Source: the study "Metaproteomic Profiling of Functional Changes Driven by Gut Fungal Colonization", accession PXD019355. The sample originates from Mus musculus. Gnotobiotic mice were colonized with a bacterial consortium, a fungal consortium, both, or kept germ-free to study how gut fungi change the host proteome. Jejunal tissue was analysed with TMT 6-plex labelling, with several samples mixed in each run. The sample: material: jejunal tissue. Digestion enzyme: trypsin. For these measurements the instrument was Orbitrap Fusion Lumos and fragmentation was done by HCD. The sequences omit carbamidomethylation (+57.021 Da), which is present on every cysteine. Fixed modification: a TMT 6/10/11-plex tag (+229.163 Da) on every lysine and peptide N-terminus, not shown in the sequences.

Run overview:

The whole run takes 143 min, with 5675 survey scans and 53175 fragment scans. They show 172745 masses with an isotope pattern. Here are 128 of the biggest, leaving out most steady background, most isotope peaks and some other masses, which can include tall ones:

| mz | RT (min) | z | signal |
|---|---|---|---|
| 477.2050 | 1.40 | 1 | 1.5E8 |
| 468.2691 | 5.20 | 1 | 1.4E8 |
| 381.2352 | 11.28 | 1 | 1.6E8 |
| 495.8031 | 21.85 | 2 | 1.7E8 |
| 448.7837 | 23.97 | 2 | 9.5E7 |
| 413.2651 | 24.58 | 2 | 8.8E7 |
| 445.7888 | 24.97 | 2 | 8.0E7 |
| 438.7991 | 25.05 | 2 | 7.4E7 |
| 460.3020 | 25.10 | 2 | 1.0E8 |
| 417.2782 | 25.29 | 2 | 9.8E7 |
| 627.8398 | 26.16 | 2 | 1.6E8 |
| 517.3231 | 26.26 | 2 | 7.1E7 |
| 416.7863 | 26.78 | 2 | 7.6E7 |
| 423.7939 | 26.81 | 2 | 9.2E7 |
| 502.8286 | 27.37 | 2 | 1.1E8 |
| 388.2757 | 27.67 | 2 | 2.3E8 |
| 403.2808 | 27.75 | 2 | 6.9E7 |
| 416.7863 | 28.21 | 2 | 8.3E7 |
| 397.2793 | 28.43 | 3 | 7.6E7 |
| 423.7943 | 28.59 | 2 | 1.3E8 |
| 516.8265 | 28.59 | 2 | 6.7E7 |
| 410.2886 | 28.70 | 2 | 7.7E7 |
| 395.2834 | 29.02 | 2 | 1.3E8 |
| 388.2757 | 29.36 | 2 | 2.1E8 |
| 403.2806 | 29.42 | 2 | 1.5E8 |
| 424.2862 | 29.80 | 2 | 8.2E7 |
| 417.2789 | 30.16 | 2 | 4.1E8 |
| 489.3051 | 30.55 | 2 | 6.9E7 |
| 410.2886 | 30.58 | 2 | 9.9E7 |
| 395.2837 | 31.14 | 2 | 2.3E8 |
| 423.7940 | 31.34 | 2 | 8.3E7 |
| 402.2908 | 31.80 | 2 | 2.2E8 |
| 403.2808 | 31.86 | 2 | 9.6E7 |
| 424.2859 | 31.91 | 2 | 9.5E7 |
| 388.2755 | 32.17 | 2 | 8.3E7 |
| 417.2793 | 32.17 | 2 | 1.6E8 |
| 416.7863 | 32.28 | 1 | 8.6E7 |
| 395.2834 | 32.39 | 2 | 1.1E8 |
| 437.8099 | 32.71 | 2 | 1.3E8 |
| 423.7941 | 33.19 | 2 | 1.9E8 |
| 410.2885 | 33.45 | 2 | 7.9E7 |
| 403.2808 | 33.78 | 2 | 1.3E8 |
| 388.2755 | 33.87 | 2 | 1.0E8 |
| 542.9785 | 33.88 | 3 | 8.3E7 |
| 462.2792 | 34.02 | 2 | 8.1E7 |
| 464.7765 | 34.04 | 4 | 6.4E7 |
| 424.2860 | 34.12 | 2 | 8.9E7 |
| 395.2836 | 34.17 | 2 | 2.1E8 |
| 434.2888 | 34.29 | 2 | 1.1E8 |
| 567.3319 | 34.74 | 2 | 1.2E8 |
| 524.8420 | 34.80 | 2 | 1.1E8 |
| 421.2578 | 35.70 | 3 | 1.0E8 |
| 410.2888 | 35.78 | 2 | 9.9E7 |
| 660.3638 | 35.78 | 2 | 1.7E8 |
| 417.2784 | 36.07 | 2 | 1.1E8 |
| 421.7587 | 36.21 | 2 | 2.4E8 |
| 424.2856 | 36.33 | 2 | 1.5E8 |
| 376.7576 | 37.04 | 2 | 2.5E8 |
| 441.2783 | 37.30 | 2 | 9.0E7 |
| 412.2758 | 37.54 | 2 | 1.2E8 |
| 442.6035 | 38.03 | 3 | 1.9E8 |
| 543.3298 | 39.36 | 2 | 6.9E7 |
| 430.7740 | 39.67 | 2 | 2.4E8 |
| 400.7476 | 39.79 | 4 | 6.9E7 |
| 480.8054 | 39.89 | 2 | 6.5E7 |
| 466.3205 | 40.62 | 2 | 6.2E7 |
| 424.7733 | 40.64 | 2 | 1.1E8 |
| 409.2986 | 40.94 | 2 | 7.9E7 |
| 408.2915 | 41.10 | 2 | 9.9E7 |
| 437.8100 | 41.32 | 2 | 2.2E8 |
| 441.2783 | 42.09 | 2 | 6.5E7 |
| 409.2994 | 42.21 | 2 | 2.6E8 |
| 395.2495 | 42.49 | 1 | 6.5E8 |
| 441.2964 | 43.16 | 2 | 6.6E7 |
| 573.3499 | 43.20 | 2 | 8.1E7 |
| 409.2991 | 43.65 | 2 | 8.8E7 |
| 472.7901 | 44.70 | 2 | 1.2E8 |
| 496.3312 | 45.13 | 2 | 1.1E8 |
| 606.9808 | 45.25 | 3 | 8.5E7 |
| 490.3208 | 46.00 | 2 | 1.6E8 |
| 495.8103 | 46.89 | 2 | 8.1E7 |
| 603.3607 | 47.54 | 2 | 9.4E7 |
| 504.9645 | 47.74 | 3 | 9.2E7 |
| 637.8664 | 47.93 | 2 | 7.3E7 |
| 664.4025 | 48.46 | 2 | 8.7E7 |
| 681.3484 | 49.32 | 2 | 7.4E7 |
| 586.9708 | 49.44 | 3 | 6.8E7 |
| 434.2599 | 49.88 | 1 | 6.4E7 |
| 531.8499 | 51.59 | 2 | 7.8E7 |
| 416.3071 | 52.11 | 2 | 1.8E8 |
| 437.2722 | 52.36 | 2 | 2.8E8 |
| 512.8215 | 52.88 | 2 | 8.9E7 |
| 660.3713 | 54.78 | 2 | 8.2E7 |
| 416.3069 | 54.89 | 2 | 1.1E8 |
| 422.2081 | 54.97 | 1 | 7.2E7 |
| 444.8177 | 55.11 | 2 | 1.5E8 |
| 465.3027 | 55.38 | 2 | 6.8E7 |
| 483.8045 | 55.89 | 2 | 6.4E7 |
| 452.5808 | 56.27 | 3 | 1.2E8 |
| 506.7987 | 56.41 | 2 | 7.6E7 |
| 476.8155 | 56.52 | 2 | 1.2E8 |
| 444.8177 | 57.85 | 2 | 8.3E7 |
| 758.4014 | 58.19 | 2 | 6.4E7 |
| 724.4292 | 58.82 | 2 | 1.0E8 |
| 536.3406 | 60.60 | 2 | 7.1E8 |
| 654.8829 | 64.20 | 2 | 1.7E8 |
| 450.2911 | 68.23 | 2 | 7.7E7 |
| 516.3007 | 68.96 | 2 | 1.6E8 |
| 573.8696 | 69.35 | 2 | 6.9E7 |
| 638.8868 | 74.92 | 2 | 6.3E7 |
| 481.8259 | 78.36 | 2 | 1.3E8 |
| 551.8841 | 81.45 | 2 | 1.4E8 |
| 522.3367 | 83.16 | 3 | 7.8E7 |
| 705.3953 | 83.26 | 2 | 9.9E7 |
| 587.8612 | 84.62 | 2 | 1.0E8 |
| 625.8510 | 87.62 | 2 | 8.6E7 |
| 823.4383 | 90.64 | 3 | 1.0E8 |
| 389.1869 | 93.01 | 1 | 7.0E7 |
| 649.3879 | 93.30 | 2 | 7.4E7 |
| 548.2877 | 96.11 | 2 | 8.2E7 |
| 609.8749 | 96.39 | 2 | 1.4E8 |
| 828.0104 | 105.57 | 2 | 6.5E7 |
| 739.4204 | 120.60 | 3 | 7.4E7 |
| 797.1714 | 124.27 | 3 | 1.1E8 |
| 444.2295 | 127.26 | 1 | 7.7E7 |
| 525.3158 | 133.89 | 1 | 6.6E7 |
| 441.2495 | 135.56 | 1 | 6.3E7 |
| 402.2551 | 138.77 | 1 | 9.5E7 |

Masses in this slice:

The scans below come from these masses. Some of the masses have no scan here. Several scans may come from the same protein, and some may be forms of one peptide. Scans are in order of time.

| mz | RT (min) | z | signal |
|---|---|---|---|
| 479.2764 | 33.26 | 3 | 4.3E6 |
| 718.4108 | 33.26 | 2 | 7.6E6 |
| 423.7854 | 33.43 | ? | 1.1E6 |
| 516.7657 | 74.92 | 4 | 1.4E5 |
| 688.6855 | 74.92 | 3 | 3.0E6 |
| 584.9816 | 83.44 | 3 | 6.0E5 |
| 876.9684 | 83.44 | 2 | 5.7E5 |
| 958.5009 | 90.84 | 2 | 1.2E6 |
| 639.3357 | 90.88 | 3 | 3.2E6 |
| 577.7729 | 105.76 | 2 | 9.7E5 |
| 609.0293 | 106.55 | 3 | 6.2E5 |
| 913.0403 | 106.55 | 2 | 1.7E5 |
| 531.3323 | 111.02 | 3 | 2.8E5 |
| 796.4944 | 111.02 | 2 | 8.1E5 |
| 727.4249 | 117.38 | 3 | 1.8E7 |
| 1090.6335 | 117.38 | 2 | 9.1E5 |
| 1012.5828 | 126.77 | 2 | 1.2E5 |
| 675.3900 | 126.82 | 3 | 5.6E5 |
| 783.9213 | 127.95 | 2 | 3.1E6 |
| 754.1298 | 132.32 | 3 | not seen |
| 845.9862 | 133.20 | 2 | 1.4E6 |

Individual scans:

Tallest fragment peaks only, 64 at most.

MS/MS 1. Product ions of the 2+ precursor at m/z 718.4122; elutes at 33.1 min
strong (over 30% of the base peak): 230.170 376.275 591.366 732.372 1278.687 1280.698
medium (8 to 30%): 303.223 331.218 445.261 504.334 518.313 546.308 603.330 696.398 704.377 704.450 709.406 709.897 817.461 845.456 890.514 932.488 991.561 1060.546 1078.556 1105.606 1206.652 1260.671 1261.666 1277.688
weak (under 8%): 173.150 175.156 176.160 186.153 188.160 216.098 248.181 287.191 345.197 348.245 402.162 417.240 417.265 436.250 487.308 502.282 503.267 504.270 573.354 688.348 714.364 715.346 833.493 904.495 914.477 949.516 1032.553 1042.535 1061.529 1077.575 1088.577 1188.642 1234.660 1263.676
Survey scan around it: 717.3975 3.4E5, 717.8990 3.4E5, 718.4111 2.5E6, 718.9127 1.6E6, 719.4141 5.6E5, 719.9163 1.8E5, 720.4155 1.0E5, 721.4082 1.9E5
Candidate sequences:
1. TNTGEISQK | 99%
Protein: Aminopeptidase N (Anpep, P97449)
Peak assignments:
ion	m/z
y1	376.275
y2	504.334
y3	591.366
y4	704.450
y5	833.493
y6	890.514
y7	991.561
y8	1105.606
b1	331.218
b2	445.261
b3	546.308
b4	603.330
b5	732.372
b6	845.456
b7	932.488
b8	1060.546
y2-NH3	487.308
y3-H2O	573.354
y8-NH3	1088.577
b5-H2O	714.364
b5-NH3	715.346
b7-H2O	914.477
b8-H2O	1042.535
a1	303.223
a2	417.265
a3	518.313
a5	704.377
a6	817.461
a7	904.495
a8	1032.553
precursor-H2O^2+	709.406
precursor-NH3^2+	709.897
internal-NT	216.098
internal-NTGE	402.162
whole tag	230.170

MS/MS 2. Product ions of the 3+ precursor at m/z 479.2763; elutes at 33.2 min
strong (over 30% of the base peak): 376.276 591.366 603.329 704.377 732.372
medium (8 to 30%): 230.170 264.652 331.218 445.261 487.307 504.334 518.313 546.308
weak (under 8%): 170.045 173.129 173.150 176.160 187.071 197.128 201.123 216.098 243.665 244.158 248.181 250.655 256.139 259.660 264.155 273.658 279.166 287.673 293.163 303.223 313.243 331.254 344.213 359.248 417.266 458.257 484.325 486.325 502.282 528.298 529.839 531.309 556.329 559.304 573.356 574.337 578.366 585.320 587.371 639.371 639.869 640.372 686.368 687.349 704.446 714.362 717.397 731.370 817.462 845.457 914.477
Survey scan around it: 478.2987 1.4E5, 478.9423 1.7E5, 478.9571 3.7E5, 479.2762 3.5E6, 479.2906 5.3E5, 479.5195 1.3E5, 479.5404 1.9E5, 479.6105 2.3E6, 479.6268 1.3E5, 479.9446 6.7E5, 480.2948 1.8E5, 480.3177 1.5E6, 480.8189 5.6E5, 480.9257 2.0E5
The same neutral mass as scan 1, in a different charge state and at about the same time. The peaks in common include scan 1's b3, b4, b5, b6, y1, y2, y3 and y4.
Candidate sequences:
1. TNTGEISQK | 99%
Protein: Aminopeptidase N (Anpep, P97449)
Peak assignments:
ion	m/z
y1	376.276
y2	504.334
y3	591.366
y4	704.446
b1	331.218
b2	445.261
b3	546.308
b4	603.329
b5	732.372
b6	845.457
y1-NH3	359.248
y2-H2O	486.325
y2-NH3	487.307
y2-NH3^2+	244.158
y3-H2O	573.356
y3-NH3	574.337
y3-NH3^2+	287.673
y4-NH3^2+	344.213
b3-H2O	528.298
b4-H2O	585.320
b5-H2O	714.362
b7-H2O	914.477
a1	303.223
a2	417.266
a3	518.313
a5	704.377
a6	817.462
internal-IS-CO	173.129
internal-GE	187.071
internal-IS	201.123
internal-NT	216.098
whole tag	230.170

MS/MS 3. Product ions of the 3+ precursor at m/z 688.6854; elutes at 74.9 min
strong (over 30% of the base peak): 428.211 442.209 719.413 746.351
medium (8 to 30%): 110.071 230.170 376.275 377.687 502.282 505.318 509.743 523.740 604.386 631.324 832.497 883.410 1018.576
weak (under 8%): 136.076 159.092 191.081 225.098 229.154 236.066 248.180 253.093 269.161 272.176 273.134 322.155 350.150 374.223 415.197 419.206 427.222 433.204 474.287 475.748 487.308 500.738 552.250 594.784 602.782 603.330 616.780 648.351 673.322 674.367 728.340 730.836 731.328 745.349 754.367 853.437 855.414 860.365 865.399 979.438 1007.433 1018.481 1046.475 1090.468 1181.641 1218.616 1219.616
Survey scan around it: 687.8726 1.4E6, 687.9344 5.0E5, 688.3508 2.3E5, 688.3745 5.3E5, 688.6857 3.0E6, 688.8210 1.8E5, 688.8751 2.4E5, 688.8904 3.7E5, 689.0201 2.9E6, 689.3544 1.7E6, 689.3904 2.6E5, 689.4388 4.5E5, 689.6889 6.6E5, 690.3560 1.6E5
Candidate sequences:
1. SGQEDHYWLDVEK | 99%
Protein: Aminopeptidase N (Anpep, P97449)
Peak assignments:
ion	m/z
y1	376.275
y2	505.318
y3	604.386
y4	719.413
y5	832.497
y6	1018.576
y7	1181.641
b2	374.223
b3	502.282
b4	631.324
b5	746.351
b6	883.410
b6^2+	442.209
b7	1046.475
b7^2+	523.740
b8^2+	616.780
b9^2+	673.322
b10^2+	730.836
y2-H2O	487.308
b5-H2O	728.340
b6-H2O	865.399
b6-H2O^2+	433.204
a3	474.287
a4	603.330
a6	855.414
a7	1018.481
internal-DH-CO	225.098
internal-DH	253.093
internal-YW-CO	322.155
internal-YW	350.150
internal-WLD	415.197
H immonium	110.071
Y immonium	136.076
W immonium	159.092
whole tag	230.170

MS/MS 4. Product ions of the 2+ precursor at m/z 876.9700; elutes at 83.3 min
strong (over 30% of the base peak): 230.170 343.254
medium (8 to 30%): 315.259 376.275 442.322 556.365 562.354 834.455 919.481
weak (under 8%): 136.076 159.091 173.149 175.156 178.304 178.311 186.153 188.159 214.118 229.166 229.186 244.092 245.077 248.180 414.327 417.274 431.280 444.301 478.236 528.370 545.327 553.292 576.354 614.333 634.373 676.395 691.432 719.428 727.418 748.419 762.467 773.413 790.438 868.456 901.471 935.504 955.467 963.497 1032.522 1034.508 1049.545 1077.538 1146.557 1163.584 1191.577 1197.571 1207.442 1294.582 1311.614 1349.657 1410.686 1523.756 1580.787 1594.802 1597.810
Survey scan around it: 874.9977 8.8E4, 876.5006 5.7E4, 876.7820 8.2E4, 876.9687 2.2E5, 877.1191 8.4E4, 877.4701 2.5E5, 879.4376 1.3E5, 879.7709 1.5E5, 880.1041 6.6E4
Candidate sequences:
1. LVNYDENNWK | 99%
Protein: Aminopeptidase N (Anpep, P97449)
Peak assignments:
ion	m/z
y1	376.275
y2	562.354
y3	676.395
y4	790.438
y5	919.481
y6	1034.508
y7	1197.571
y8	1311.614
y9	1410.686
b1	343.254
b2	442.322
b3	556.365
b4	719.428
b5	834.455
b6	963.497
b7	1077.538
b8	1191.577
y2-NH3	545.327
y4-NH3	773.413
y5-H2O	901.471
y8-NH3	1294.582
a1	315.259
a2	414.327
a3	528.370
a4	691.432
a6	935.504
a7	1049.545
a8	1163.584
precursor-NH3^2+	868.456
internal-VN	214.118
internal-EN	244.092
internal-DE	245.077
Y immonium	136.076
W immonium	159.091
whole tag	230.170

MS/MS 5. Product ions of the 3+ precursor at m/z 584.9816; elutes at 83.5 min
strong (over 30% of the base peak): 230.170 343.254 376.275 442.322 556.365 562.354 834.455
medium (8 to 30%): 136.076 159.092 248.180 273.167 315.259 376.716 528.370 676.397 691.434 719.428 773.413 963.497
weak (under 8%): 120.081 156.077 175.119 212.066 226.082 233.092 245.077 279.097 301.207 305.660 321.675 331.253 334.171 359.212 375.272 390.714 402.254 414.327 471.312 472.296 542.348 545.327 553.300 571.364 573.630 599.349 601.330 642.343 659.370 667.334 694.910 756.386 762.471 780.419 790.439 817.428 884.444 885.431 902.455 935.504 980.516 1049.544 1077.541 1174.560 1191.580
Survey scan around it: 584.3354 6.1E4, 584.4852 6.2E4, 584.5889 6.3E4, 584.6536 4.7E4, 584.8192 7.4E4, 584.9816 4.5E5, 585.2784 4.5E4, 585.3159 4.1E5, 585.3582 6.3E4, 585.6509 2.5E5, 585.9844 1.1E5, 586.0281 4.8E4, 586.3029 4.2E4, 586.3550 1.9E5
The same neutral mass as scan 4, in a different charge state and at about the same time. The peaks in common include scan 4's b5, b6, b7, b8, y1, y2, y3 and y4.
Candidate sequences:
1. LVNYDENNWK | 99%
Protein: Aminopeptidase N (Anpep, P97449)
Peak assignments:
ion	m/z
y1	376.275
y2	562.354
y3	676.397
y4	790.439
b1	343.254
b2	442.322
b3	556.365
b4	719.428
b5	834.455
b6	963.497
b7	1077.541
b8	1191.580
y2-NH3	545.327
y2-NH3^2+	273.167
y3-NH3	659.370
y4-NH3	773.413
y5-NH3	902.455
b5-NH3	817.428
b8-NH3	1174.560
a1	315.259
a2	414.327
a3	528.370
a4	691.434
a6	935.504
a7	1049.544
internal-DE	245.077
internal-YD	279.097
Y immonium	136.076
W immonium	159.092
whole tag	230.170

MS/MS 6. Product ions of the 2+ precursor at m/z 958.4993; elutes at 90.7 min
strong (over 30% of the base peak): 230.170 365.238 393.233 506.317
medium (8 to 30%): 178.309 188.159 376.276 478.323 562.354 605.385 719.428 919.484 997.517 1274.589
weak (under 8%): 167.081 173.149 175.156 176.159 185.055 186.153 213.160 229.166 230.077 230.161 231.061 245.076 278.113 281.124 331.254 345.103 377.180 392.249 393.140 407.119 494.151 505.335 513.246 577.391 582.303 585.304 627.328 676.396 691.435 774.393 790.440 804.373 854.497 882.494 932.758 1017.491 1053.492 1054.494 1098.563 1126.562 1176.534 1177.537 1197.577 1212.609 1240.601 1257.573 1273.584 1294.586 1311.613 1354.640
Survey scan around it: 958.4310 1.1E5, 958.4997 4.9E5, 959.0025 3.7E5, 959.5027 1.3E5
Relative to scan 4, this peptide measures about 163.06 Da heavier. Recurring here: scan 4's y1, y2, y3, y4, y5, y7 and y8. Shifted by that mass: that scan's b1 to 506.317 (b2 here), b2 to 605.385 (b3 here), b3 to 719.428 (b4 here), b4 to 882.494 (b5 here), b5 to 997.517 (b6 here).
Candidate sequences:
1. YLVNYDENNWK | 99%
Protein: Aminopeptidase N (Anpep, P97449)
Peak assignments:
ion	m/z
y1	376.276
y2	562.354
y3	676.396
y4	790.440
y5	919.484
y7	1197.577
y8	1311.613
b1	393.233
b2	506.317
b3	605.385
b4	719.428
b5	882.494
b6	997.517
b7	1126.562
b8	1240.601
b9	1354.640
y6-NH3	1017.491
y8-NH3	1294.586
a1	365.238
a2	478.323
a3	577.391
a4	691.435
a5	854.497
a7	1098.563
a8	1212.609
internal-LV	213.160
internal-DE	245.076
internal-NY	278.113
internal-VNY	377.180
internal-NYD	393.140
whole tag	230.170

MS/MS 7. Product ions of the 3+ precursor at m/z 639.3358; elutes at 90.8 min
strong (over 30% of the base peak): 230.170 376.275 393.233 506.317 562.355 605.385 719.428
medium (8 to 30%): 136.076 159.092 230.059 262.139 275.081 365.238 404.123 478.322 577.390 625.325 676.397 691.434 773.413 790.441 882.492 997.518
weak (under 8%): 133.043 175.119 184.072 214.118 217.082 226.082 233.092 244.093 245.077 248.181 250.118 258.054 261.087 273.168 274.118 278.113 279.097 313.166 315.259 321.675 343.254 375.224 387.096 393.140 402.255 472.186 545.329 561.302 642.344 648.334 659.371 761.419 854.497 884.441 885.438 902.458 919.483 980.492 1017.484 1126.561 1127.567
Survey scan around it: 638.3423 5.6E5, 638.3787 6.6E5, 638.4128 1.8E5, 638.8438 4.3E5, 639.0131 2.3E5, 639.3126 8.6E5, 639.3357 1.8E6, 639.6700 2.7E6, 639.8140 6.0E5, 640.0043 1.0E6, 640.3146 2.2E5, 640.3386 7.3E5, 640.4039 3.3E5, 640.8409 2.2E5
Same neutral mass as scan 6, in a different charge state and at about the same time. Shared peaks include that scan's b5, b6, b7, y1, y2, y3, y4 and y5.
Candidate sequences:
1. YLVNYDENNWK | 99%
Protein: Aminopeptidase N (Anpep, P97449)
Peak assignments:
ion	m/z
y1	376.275
y2	562.355
y3	676.397
y4	790.441
y5	919.483
b1	393.233
b2	506.317
b3	605.385
b4	719.428
b5	882.492
b6	997.518
b7	1126.561
y2-NH3	545.329
y2-NH3^2+	273.168
y3-NH3	659.371
y4-NH3	773.413
y5-NH3	902.458
y6-NH3	1017.484
b6-NH3	980.492
a1	365.238
a2	478.322
a3	577.390
a4	691.434
a5	854.497
internal-VN	214.118
internal-DE-CO	217.082
internal-EN-H2O	226.082
internal-EN	244.093
internal-DE	245.077
internal-NY-CO	250.118
internal-NY	278.113
internal-YD	279.097
internal-NYD	393.140
Y immonium	136.076
W immonium	159.092
whole tag	230.170
b7 M+1	1127.567

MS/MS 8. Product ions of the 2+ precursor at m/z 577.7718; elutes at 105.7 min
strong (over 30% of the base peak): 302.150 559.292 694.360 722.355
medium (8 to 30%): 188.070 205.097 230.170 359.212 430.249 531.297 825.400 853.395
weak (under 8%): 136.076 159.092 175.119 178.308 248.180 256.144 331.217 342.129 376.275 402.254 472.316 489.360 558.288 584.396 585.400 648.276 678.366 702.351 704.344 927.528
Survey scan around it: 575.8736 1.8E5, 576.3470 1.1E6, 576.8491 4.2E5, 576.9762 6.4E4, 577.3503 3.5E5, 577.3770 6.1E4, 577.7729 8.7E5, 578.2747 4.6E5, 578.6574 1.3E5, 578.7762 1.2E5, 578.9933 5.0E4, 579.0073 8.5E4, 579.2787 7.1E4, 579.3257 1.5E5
Candidate sequences:
1. EAEYMPW | 99%
Protein: Aminopeptidase N (Anpep, P97449)
Peak assignments:
ion	m/z
y1	205.097
y2	302.150
b1	359.212
b2	430.249
b3	559.292
b4	722.355
b5	853.395
b4-H2O	704.344
a1	331.217
a2	402.254
a3	531.297
a4	694.360
a5	825.400
Y immonium	136.076
W immonium	159.092
whole tag	230.170

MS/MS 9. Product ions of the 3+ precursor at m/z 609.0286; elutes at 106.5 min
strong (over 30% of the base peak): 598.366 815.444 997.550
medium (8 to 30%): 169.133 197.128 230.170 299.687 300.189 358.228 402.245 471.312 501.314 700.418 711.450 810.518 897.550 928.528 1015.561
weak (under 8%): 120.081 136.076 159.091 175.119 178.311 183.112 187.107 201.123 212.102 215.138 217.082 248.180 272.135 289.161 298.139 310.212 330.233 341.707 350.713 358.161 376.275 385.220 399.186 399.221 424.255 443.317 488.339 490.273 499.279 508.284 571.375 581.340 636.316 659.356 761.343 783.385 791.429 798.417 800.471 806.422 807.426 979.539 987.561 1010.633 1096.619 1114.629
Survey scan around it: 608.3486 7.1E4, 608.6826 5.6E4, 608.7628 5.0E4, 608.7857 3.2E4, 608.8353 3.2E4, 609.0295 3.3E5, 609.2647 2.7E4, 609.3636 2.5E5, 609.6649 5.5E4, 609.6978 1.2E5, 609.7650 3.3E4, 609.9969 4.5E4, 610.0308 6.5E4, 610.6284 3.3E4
Candidate sequences:
1. QLQTDLSVIPVINR | 99%
Protein: Aminopeptidase N (Anpep, P97449)
Peak assignments:
ion	m/z
y1	175.119
y2	289.161
y3	402.245
y4	501.314
y5	598.366
y5^2+	299.687
y6	711.450
y7	810.518
y8	897.550
y9	1010.633
b1	358.228
b2	471.312
b4	700.418
b5	815.444
b6	928.528
b7	1015.561
b8	1114.629
y2-NH3	272.135
y3-NH3	385.220
y5-NH3	581.340
b5-NH3	798.417
b7-H2O	997.550
b8-H2O	1096.619
a1	330.233
a2	443.317
a3	571.375
a7	987.561
internal-PV-CO	169.133
internal-LS-H2O	183.112
internal-SV	187.107
internal-PV	197.128
internal-LS	201.123
internal-TD	217.082
internal-LSV	300.189
internal-VIP	310.212
internal-PVIN	424.255
whole tag	230.170

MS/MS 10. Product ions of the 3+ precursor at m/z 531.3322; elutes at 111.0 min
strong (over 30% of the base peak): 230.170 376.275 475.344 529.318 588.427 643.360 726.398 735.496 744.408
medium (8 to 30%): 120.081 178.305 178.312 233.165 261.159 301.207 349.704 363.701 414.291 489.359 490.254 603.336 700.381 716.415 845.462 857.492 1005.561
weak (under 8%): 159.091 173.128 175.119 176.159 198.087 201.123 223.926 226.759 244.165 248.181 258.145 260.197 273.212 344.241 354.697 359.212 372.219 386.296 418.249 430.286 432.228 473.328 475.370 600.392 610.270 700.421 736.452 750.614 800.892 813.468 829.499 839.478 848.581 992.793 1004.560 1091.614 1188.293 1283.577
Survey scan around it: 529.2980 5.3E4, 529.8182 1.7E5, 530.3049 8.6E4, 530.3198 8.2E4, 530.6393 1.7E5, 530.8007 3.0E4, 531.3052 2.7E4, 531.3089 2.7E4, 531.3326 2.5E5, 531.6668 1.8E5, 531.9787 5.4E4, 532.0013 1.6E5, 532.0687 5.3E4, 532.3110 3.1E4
Candidate sequences:
1. ALDNTLFLVK | 99%
Protein: Aminopeptidase N (Anpep, P97449)
Peak assignments:
ion	m/z
y1	376.275
y2	475.344
y3	588.427
y4	735.496
y5	848.581
b1	301.207
b2	414.291
b3	529.318
b4	643.360
b5	744.408
b6	857.492
b7	1004.560
b5-H2O	726.398
b6-H2O	839.478
a1	273.212
a2	386.296
a5	716.415
a6	829.499
internal-LF-CO	233.165
internal-LF	261.159
F immonium	120.081
whole tag	230.170

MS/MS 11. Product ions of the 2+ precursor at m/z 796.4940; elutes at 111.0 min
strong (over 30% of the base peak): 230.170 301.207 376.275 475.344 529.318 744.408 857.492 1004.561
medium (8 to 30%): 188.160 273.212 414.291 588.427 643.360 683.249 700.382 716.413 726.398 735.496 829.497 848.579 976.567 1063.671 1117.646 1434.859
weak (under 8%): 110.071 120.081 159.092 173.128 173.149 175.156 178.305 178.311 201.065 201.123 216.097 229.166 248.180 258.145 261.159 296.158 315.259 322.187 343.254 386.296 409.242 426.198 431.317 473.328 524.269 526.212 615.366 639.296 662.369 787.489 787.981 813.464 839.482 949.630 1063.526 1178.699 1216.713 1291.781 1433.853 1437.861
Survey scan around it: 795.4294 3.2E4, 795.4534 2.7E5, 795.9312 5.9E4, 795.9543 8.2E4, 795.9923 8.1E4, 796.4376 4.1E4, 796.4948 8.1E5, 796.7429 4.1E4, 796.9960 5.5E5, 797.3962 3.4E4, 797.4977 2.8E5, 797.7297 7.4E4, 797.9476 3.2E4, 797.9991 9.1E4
The same neutral mass as scan 10, in a different charge state and at about the same time. Recurring here: scan 10's b5, b6, b7, y1, y2, y3, y4 and y5.
Candidate sequences:
1. ALDNTLFLVK | 99%
Protein: Aminopeptidase N (Anpep, P97449)
Peak assignments:
ion	m/z
y1	376.275
y2	475.344
y3	588.427
y4	735.496
y5	848.579
y6	949.630
y7	1063.671
y8	1178.699
y9	1291.781
b1	301.207
b2	414.291
b3	529.318
b4	643.360
b5	744.408
b6	857.492
b7	1004.561
b8	1117.646
b9	1216.713
b5-H2O	726.398
b6-H2O	839.482
a1	273.212
a2	386.296
a4	615.366
a5	716.413
a6	829.497
a7	976.567
precursor-H2O^2+	787.489
precursor-NH3^2+	787.981
internal-NT	216.097
internal-LF	261.159
F immonium	120.081
whole tag	230.170

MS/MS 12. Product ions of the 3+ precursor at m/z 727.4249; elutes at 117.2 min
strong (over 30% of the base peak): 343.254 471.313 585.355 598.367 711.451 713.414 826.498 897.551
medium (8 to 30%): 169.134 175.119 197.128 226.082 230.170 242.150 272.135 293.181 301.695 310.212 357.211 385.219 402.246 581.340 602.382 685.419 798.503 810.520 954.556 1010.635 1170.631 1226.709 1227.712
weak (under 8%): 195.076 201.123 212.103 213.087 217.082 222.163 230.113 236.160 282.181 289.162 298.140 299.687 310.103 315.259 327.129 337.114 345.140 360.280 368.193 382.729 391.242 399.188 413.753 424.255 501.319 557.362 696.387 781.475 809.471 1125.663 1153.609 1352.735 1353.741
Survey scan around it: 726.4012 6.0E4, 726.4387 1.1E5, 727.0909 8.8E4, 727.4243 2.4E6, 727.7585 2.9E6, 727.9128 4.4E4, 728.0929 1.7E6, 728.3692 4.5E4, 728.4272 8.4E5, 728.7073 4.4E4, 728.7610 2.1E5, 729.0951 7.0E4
Relative to scan 9, the neutral mass is about 355.19 Da heavier. Recurring here: scan 9's y3, y4, y5, y5^2+, y6, y7, y8 and y9. Shifted by that mass: that scan's b1 to 713.414 (b4 here), b2 to 826.498 (b5 here), b5 to 1170.631 (b8 here).
Candidate sequences:
1. LQNQLQTDLSVIPVINR | 99%
Protein: Aminopeptidase N (Anpep, P97449)
Peak assignments:
ion	m/z
y1	175.119
y2	289.162
y3	402.246
y4	501.319
y5	598.367
y5^2+	299.687
y6	711.451
y7	810.520
y8	897.551
y9	1010.635
y10	1125.663
y11	1226.709
b1	343.254
b2	471.313
b3	585.355
b4	713.414
b5	826.498
b6	954.556
b8	1170.631
y2-NH3	272.135
y3-NH3	385.219
y5-NH3	581.340
b4-NH3	696.387
b5-NH3	809.471
b8-NH3	1153.609
b10-H2O	1352.735
a1	315.259
a3	557.362
a4	685.419
a5	798.503
internal-PV-CO	169.134
internal-PV	197.128
internal-LS	201.123
internal-QT-H2O	212.103
internal-TD	217.082
internal-QT	230.113
internal-QL	242.150
internal-VIP	310.212
internal-QTD-H2O	327.129
internal-QTD	345.140
internal-PVIN	424.255
whole tag	230.170
y11 M+1	1227.712
b10-H2O M+1	1353.741

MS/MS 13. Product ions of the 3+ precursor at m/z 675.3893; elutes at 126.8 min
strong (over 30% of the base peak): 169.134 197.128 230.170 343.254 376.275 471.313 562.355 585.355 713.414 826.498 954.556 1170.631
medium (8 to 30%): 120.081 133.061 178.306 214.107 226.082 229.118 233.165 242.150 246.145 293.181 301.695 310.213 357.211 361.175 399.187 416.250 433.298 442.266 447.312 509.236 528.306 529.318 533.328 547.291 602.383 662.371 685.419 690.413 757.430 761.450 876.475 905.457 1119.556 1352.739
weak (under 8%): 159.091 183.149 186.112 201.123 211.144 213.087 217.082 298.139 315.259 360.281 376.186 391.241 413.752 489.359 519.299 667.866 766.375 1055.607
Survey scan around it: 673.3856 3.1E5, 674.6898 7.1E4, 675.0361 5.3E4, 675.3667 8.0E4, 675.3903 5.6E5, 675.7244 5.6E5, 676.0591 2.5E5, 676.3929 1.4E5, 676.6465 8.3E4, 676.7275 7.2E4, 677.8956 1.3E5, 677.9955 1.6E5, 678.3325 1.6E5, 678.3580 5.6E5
Against scan 12, the neutral mass is about 156.11 Da lighter. Shared peaks include scan 12's b1, b2, b3, b4, b5, b6 and b8. Moved by the same mass: that scan's y3 to 246.145 (y2 here), y5 to 442.266 (y4 here).
Candidate sequences:
1. LQNQLQTDLSVIPVIN | 99%
Protein: Aminopeptidase N (Anpep, P97449)
Peak assignments:
ion	m/z
y1	133.061
y2	246.145
y4	442.266
b1	343.254
b2	471.313
b3	585.355
b4	713.414
b5	826.498
b6	954.556
b7	1055.607
b8	1170.631
y2-NH3	229.118
b10-H2O	1352.739
a1	315.259
a4	685.419
internal-VIP	310.213
whole tag	230.170

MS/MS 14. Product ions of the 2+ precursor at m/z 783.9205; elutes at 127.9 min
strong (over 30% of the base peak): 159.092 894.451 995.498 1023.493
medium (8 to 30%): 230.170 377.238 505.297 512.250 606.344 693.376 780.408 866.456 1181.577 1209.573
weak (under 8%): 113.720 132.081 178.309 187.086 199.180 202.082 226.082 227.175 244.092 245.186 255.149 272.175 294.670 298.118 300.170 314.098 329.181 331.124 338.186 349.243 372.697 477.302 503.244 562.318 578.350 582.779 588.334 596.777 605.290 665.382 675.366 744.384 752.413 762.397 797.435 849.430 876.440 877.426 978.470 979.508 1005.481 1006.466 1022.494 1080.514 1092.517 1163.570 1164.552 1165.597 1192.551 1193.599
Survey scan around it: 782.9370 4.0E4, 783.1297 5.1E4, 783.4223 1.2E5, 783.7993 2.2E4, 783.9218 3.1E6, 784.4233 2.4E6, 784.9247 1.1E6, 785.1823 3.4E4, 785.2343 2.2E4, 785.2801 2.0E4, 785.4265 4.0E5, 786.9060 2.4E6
Candidate sequences:
1. FQTSSNEWILL | 99%
Protein: Aminopeptidase N (Anpep, P97449)
Peak assignments:
ion	m/z
y2	245.186
b1	377.238
b2	505.297
b3	606.344
b4	693.376
b5	780.408
b6	894.451
b7	1023.493
b8	1209.573
y2-H2O	227.175
b3-H2O	588.334
b4-H2O	675.366
b5-H2O	762.397
b6-H2O	876.440
b6-NH3	877.426
b7-H2O	1005.481
b7-NH3	1006.466
b8-NH3	1192.551
a1	349.243
a2	477.302
a3	578.350
a4	665.382
a5	752.413
a6	866.456
a7	995.498
a8	1181.577
internal-SN	202.082
internal-NE-H2O	226.082
internal-NE	244.092
internal-WI-CO	272.175
internal-WI	300.170
internal-SNE	331.124
W immonium	159.092
whole tag	230.170

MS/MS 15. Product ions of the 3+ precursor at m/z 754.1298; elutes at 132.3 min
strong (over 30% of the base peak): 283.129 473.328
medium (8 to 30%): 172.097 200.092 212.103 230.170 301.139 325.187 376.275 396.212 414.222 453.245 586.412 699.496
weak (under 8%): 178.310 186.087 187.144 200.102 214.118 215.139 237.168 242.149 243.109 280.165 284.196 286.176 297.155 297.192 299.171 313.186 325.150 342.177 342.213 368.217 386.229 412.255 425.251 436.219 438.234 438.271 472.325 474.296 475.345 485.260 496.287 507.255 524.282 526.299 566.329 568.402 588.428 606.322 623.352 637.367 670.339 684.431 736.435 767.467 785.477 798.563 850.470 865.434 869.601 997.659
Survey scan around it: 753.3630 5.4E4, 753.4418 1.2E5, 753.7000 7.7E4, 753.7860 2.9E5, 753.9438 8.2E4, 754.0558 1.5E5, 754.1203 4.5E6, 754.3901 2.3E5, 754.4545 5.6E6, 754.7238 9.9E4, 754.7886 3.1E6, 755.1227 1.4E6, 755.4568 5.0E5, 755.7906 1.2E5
Against scan 10, this peptide measures about 668.39 Da heavier. Shared peaks include scan 10's y1, y2 and y3.
Candidate sequences:
1. MIPITLALDNTLFLVK | 90%
Protein: Aminopeptidase N (Anpep, P97449)
Peak assignments:
ion	m/z
y1	376.275
y2	475.345
y3	588.428
b2	474.296
b4	684.431
b5	785.477
b5-H2O	767.467
whole tag	230.170

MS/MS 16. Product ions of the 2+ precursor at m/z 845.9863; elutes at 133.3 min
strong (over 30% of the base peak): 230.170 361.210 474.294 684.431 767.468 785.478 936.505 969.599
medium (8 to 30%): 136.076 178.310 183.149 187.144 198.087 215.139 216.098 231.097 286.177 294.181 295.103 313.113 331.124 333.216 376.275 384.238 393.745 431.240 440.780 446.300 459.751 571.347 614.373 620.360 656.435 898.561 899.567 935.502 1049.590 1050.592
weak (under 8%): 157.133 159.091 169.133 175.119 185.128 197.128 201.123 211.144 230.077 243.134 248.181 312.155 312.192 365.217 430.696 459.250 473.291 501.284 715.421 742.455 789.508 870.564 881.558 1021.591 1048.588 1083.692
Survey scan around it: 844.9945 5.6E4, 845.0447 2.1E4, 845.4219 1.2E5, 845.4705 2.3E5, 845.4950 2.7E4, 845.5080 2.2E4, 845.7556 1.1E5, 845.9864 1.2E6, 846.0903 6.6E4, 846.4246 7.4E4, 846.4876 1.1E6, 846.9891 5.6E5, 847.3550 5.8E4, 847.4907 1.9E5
Against scan 15, the neutral mass is about 569.41 Da lighter. Recurring here: scan 15's b2, b4 and b5.
Candidate sequences:
1. MIPITLALDNTLF | 99%
Protein: Aminopeptidase N (Anpep, P97449)
Peak assignments:
ion	m/z
b1	361.210
b2	474.294
b3	571.347
b4	684.431
b5	785.478
b6	898.561
b7	969.599
b5-H2O	767.468
a1	333.216
a2	446.300
a4	656.435
a6	870.564
internal-LA-CO	157.133
internal-IP-CO	183.149
internal-LA	185.128
internal-IT-CO	187.144
internal-IT-H2O	197.128
internal-NT-H2O	198.087
internal-IP	211.144
internal-IT	215.139
internal-NT	216.098
internal-DN	230.077
internal-TLA	286.177
internal-PIT-H2O	294.181
internal-PIT	312.192
internal-DNT-H2O	313.113
internal-DNT	331.124
whole tag	230.170

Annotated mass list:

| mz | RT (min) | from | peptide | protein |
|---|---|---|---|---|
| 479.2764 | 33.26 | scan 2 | TNTGEISQK | Anpep |
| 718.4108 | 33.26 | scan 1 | TNTGEISQK | Anpep |
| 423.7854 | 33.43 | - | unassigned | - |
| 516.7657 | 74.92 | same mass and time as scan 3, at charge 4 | SGQEDHYWLDVEK | Anpep |
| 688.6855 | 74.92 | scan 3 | SGQEDHYWLDVEK | Anpep |
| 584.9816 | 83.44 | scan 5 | LVNYDENNWK | Anpep |
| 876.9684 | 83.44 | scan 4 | LVNYDENNWK | Anpep |
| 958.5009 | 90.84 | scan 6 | YLVNYDENNWK | Anpep |
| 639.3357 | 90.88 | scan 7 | YLVNYDENNWK | Anpep |
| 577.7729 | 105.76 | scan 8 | EAEYMPW | Anpep |
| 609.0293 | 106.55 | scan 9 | QLQTDLSVIPVINR | Anpep |
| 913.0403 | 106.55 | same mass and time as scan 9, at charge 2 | QLQTDLSVIPVINR | Anpep |
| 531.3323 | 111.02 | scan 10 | ALDNTLFLVK | Anpep |
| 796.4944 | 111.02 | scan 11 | ALDNTLFLVK | Anpep |
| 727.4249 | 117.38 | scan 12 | LQNQLQTDLSVIPVINR | Anpep |
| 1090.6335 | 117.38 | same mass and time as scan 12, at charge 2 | LQNQLQTDLSVIPVINR | Anpep |
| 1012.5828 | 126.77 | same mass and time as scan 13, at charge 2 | LQNQLQTDLSVIPVIN | Anpep |
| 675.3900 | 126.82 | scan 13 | LQNQLQTDLSVIPVIN | Anpep |
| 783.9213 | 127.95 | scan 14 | FQTSSNEWILL | Anpep |
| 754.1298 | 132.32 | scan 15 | MIPITLALDNTLFLVK | Anpep |
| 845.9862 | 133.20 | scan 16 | MIPITLALDNTLF | Anpep |

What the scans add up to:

- Scans 1, 2, 3, 4, 5, 6, 7, 8, 9, 10, 11, 12, 13, 14, 15 and 16: 12 peptides of Aminopeptidase N (Anpep, P97449). These scans cover residues 556-564, 593-605, 611-621, 629-639, 641-657 and 672-694 of its 966 residues.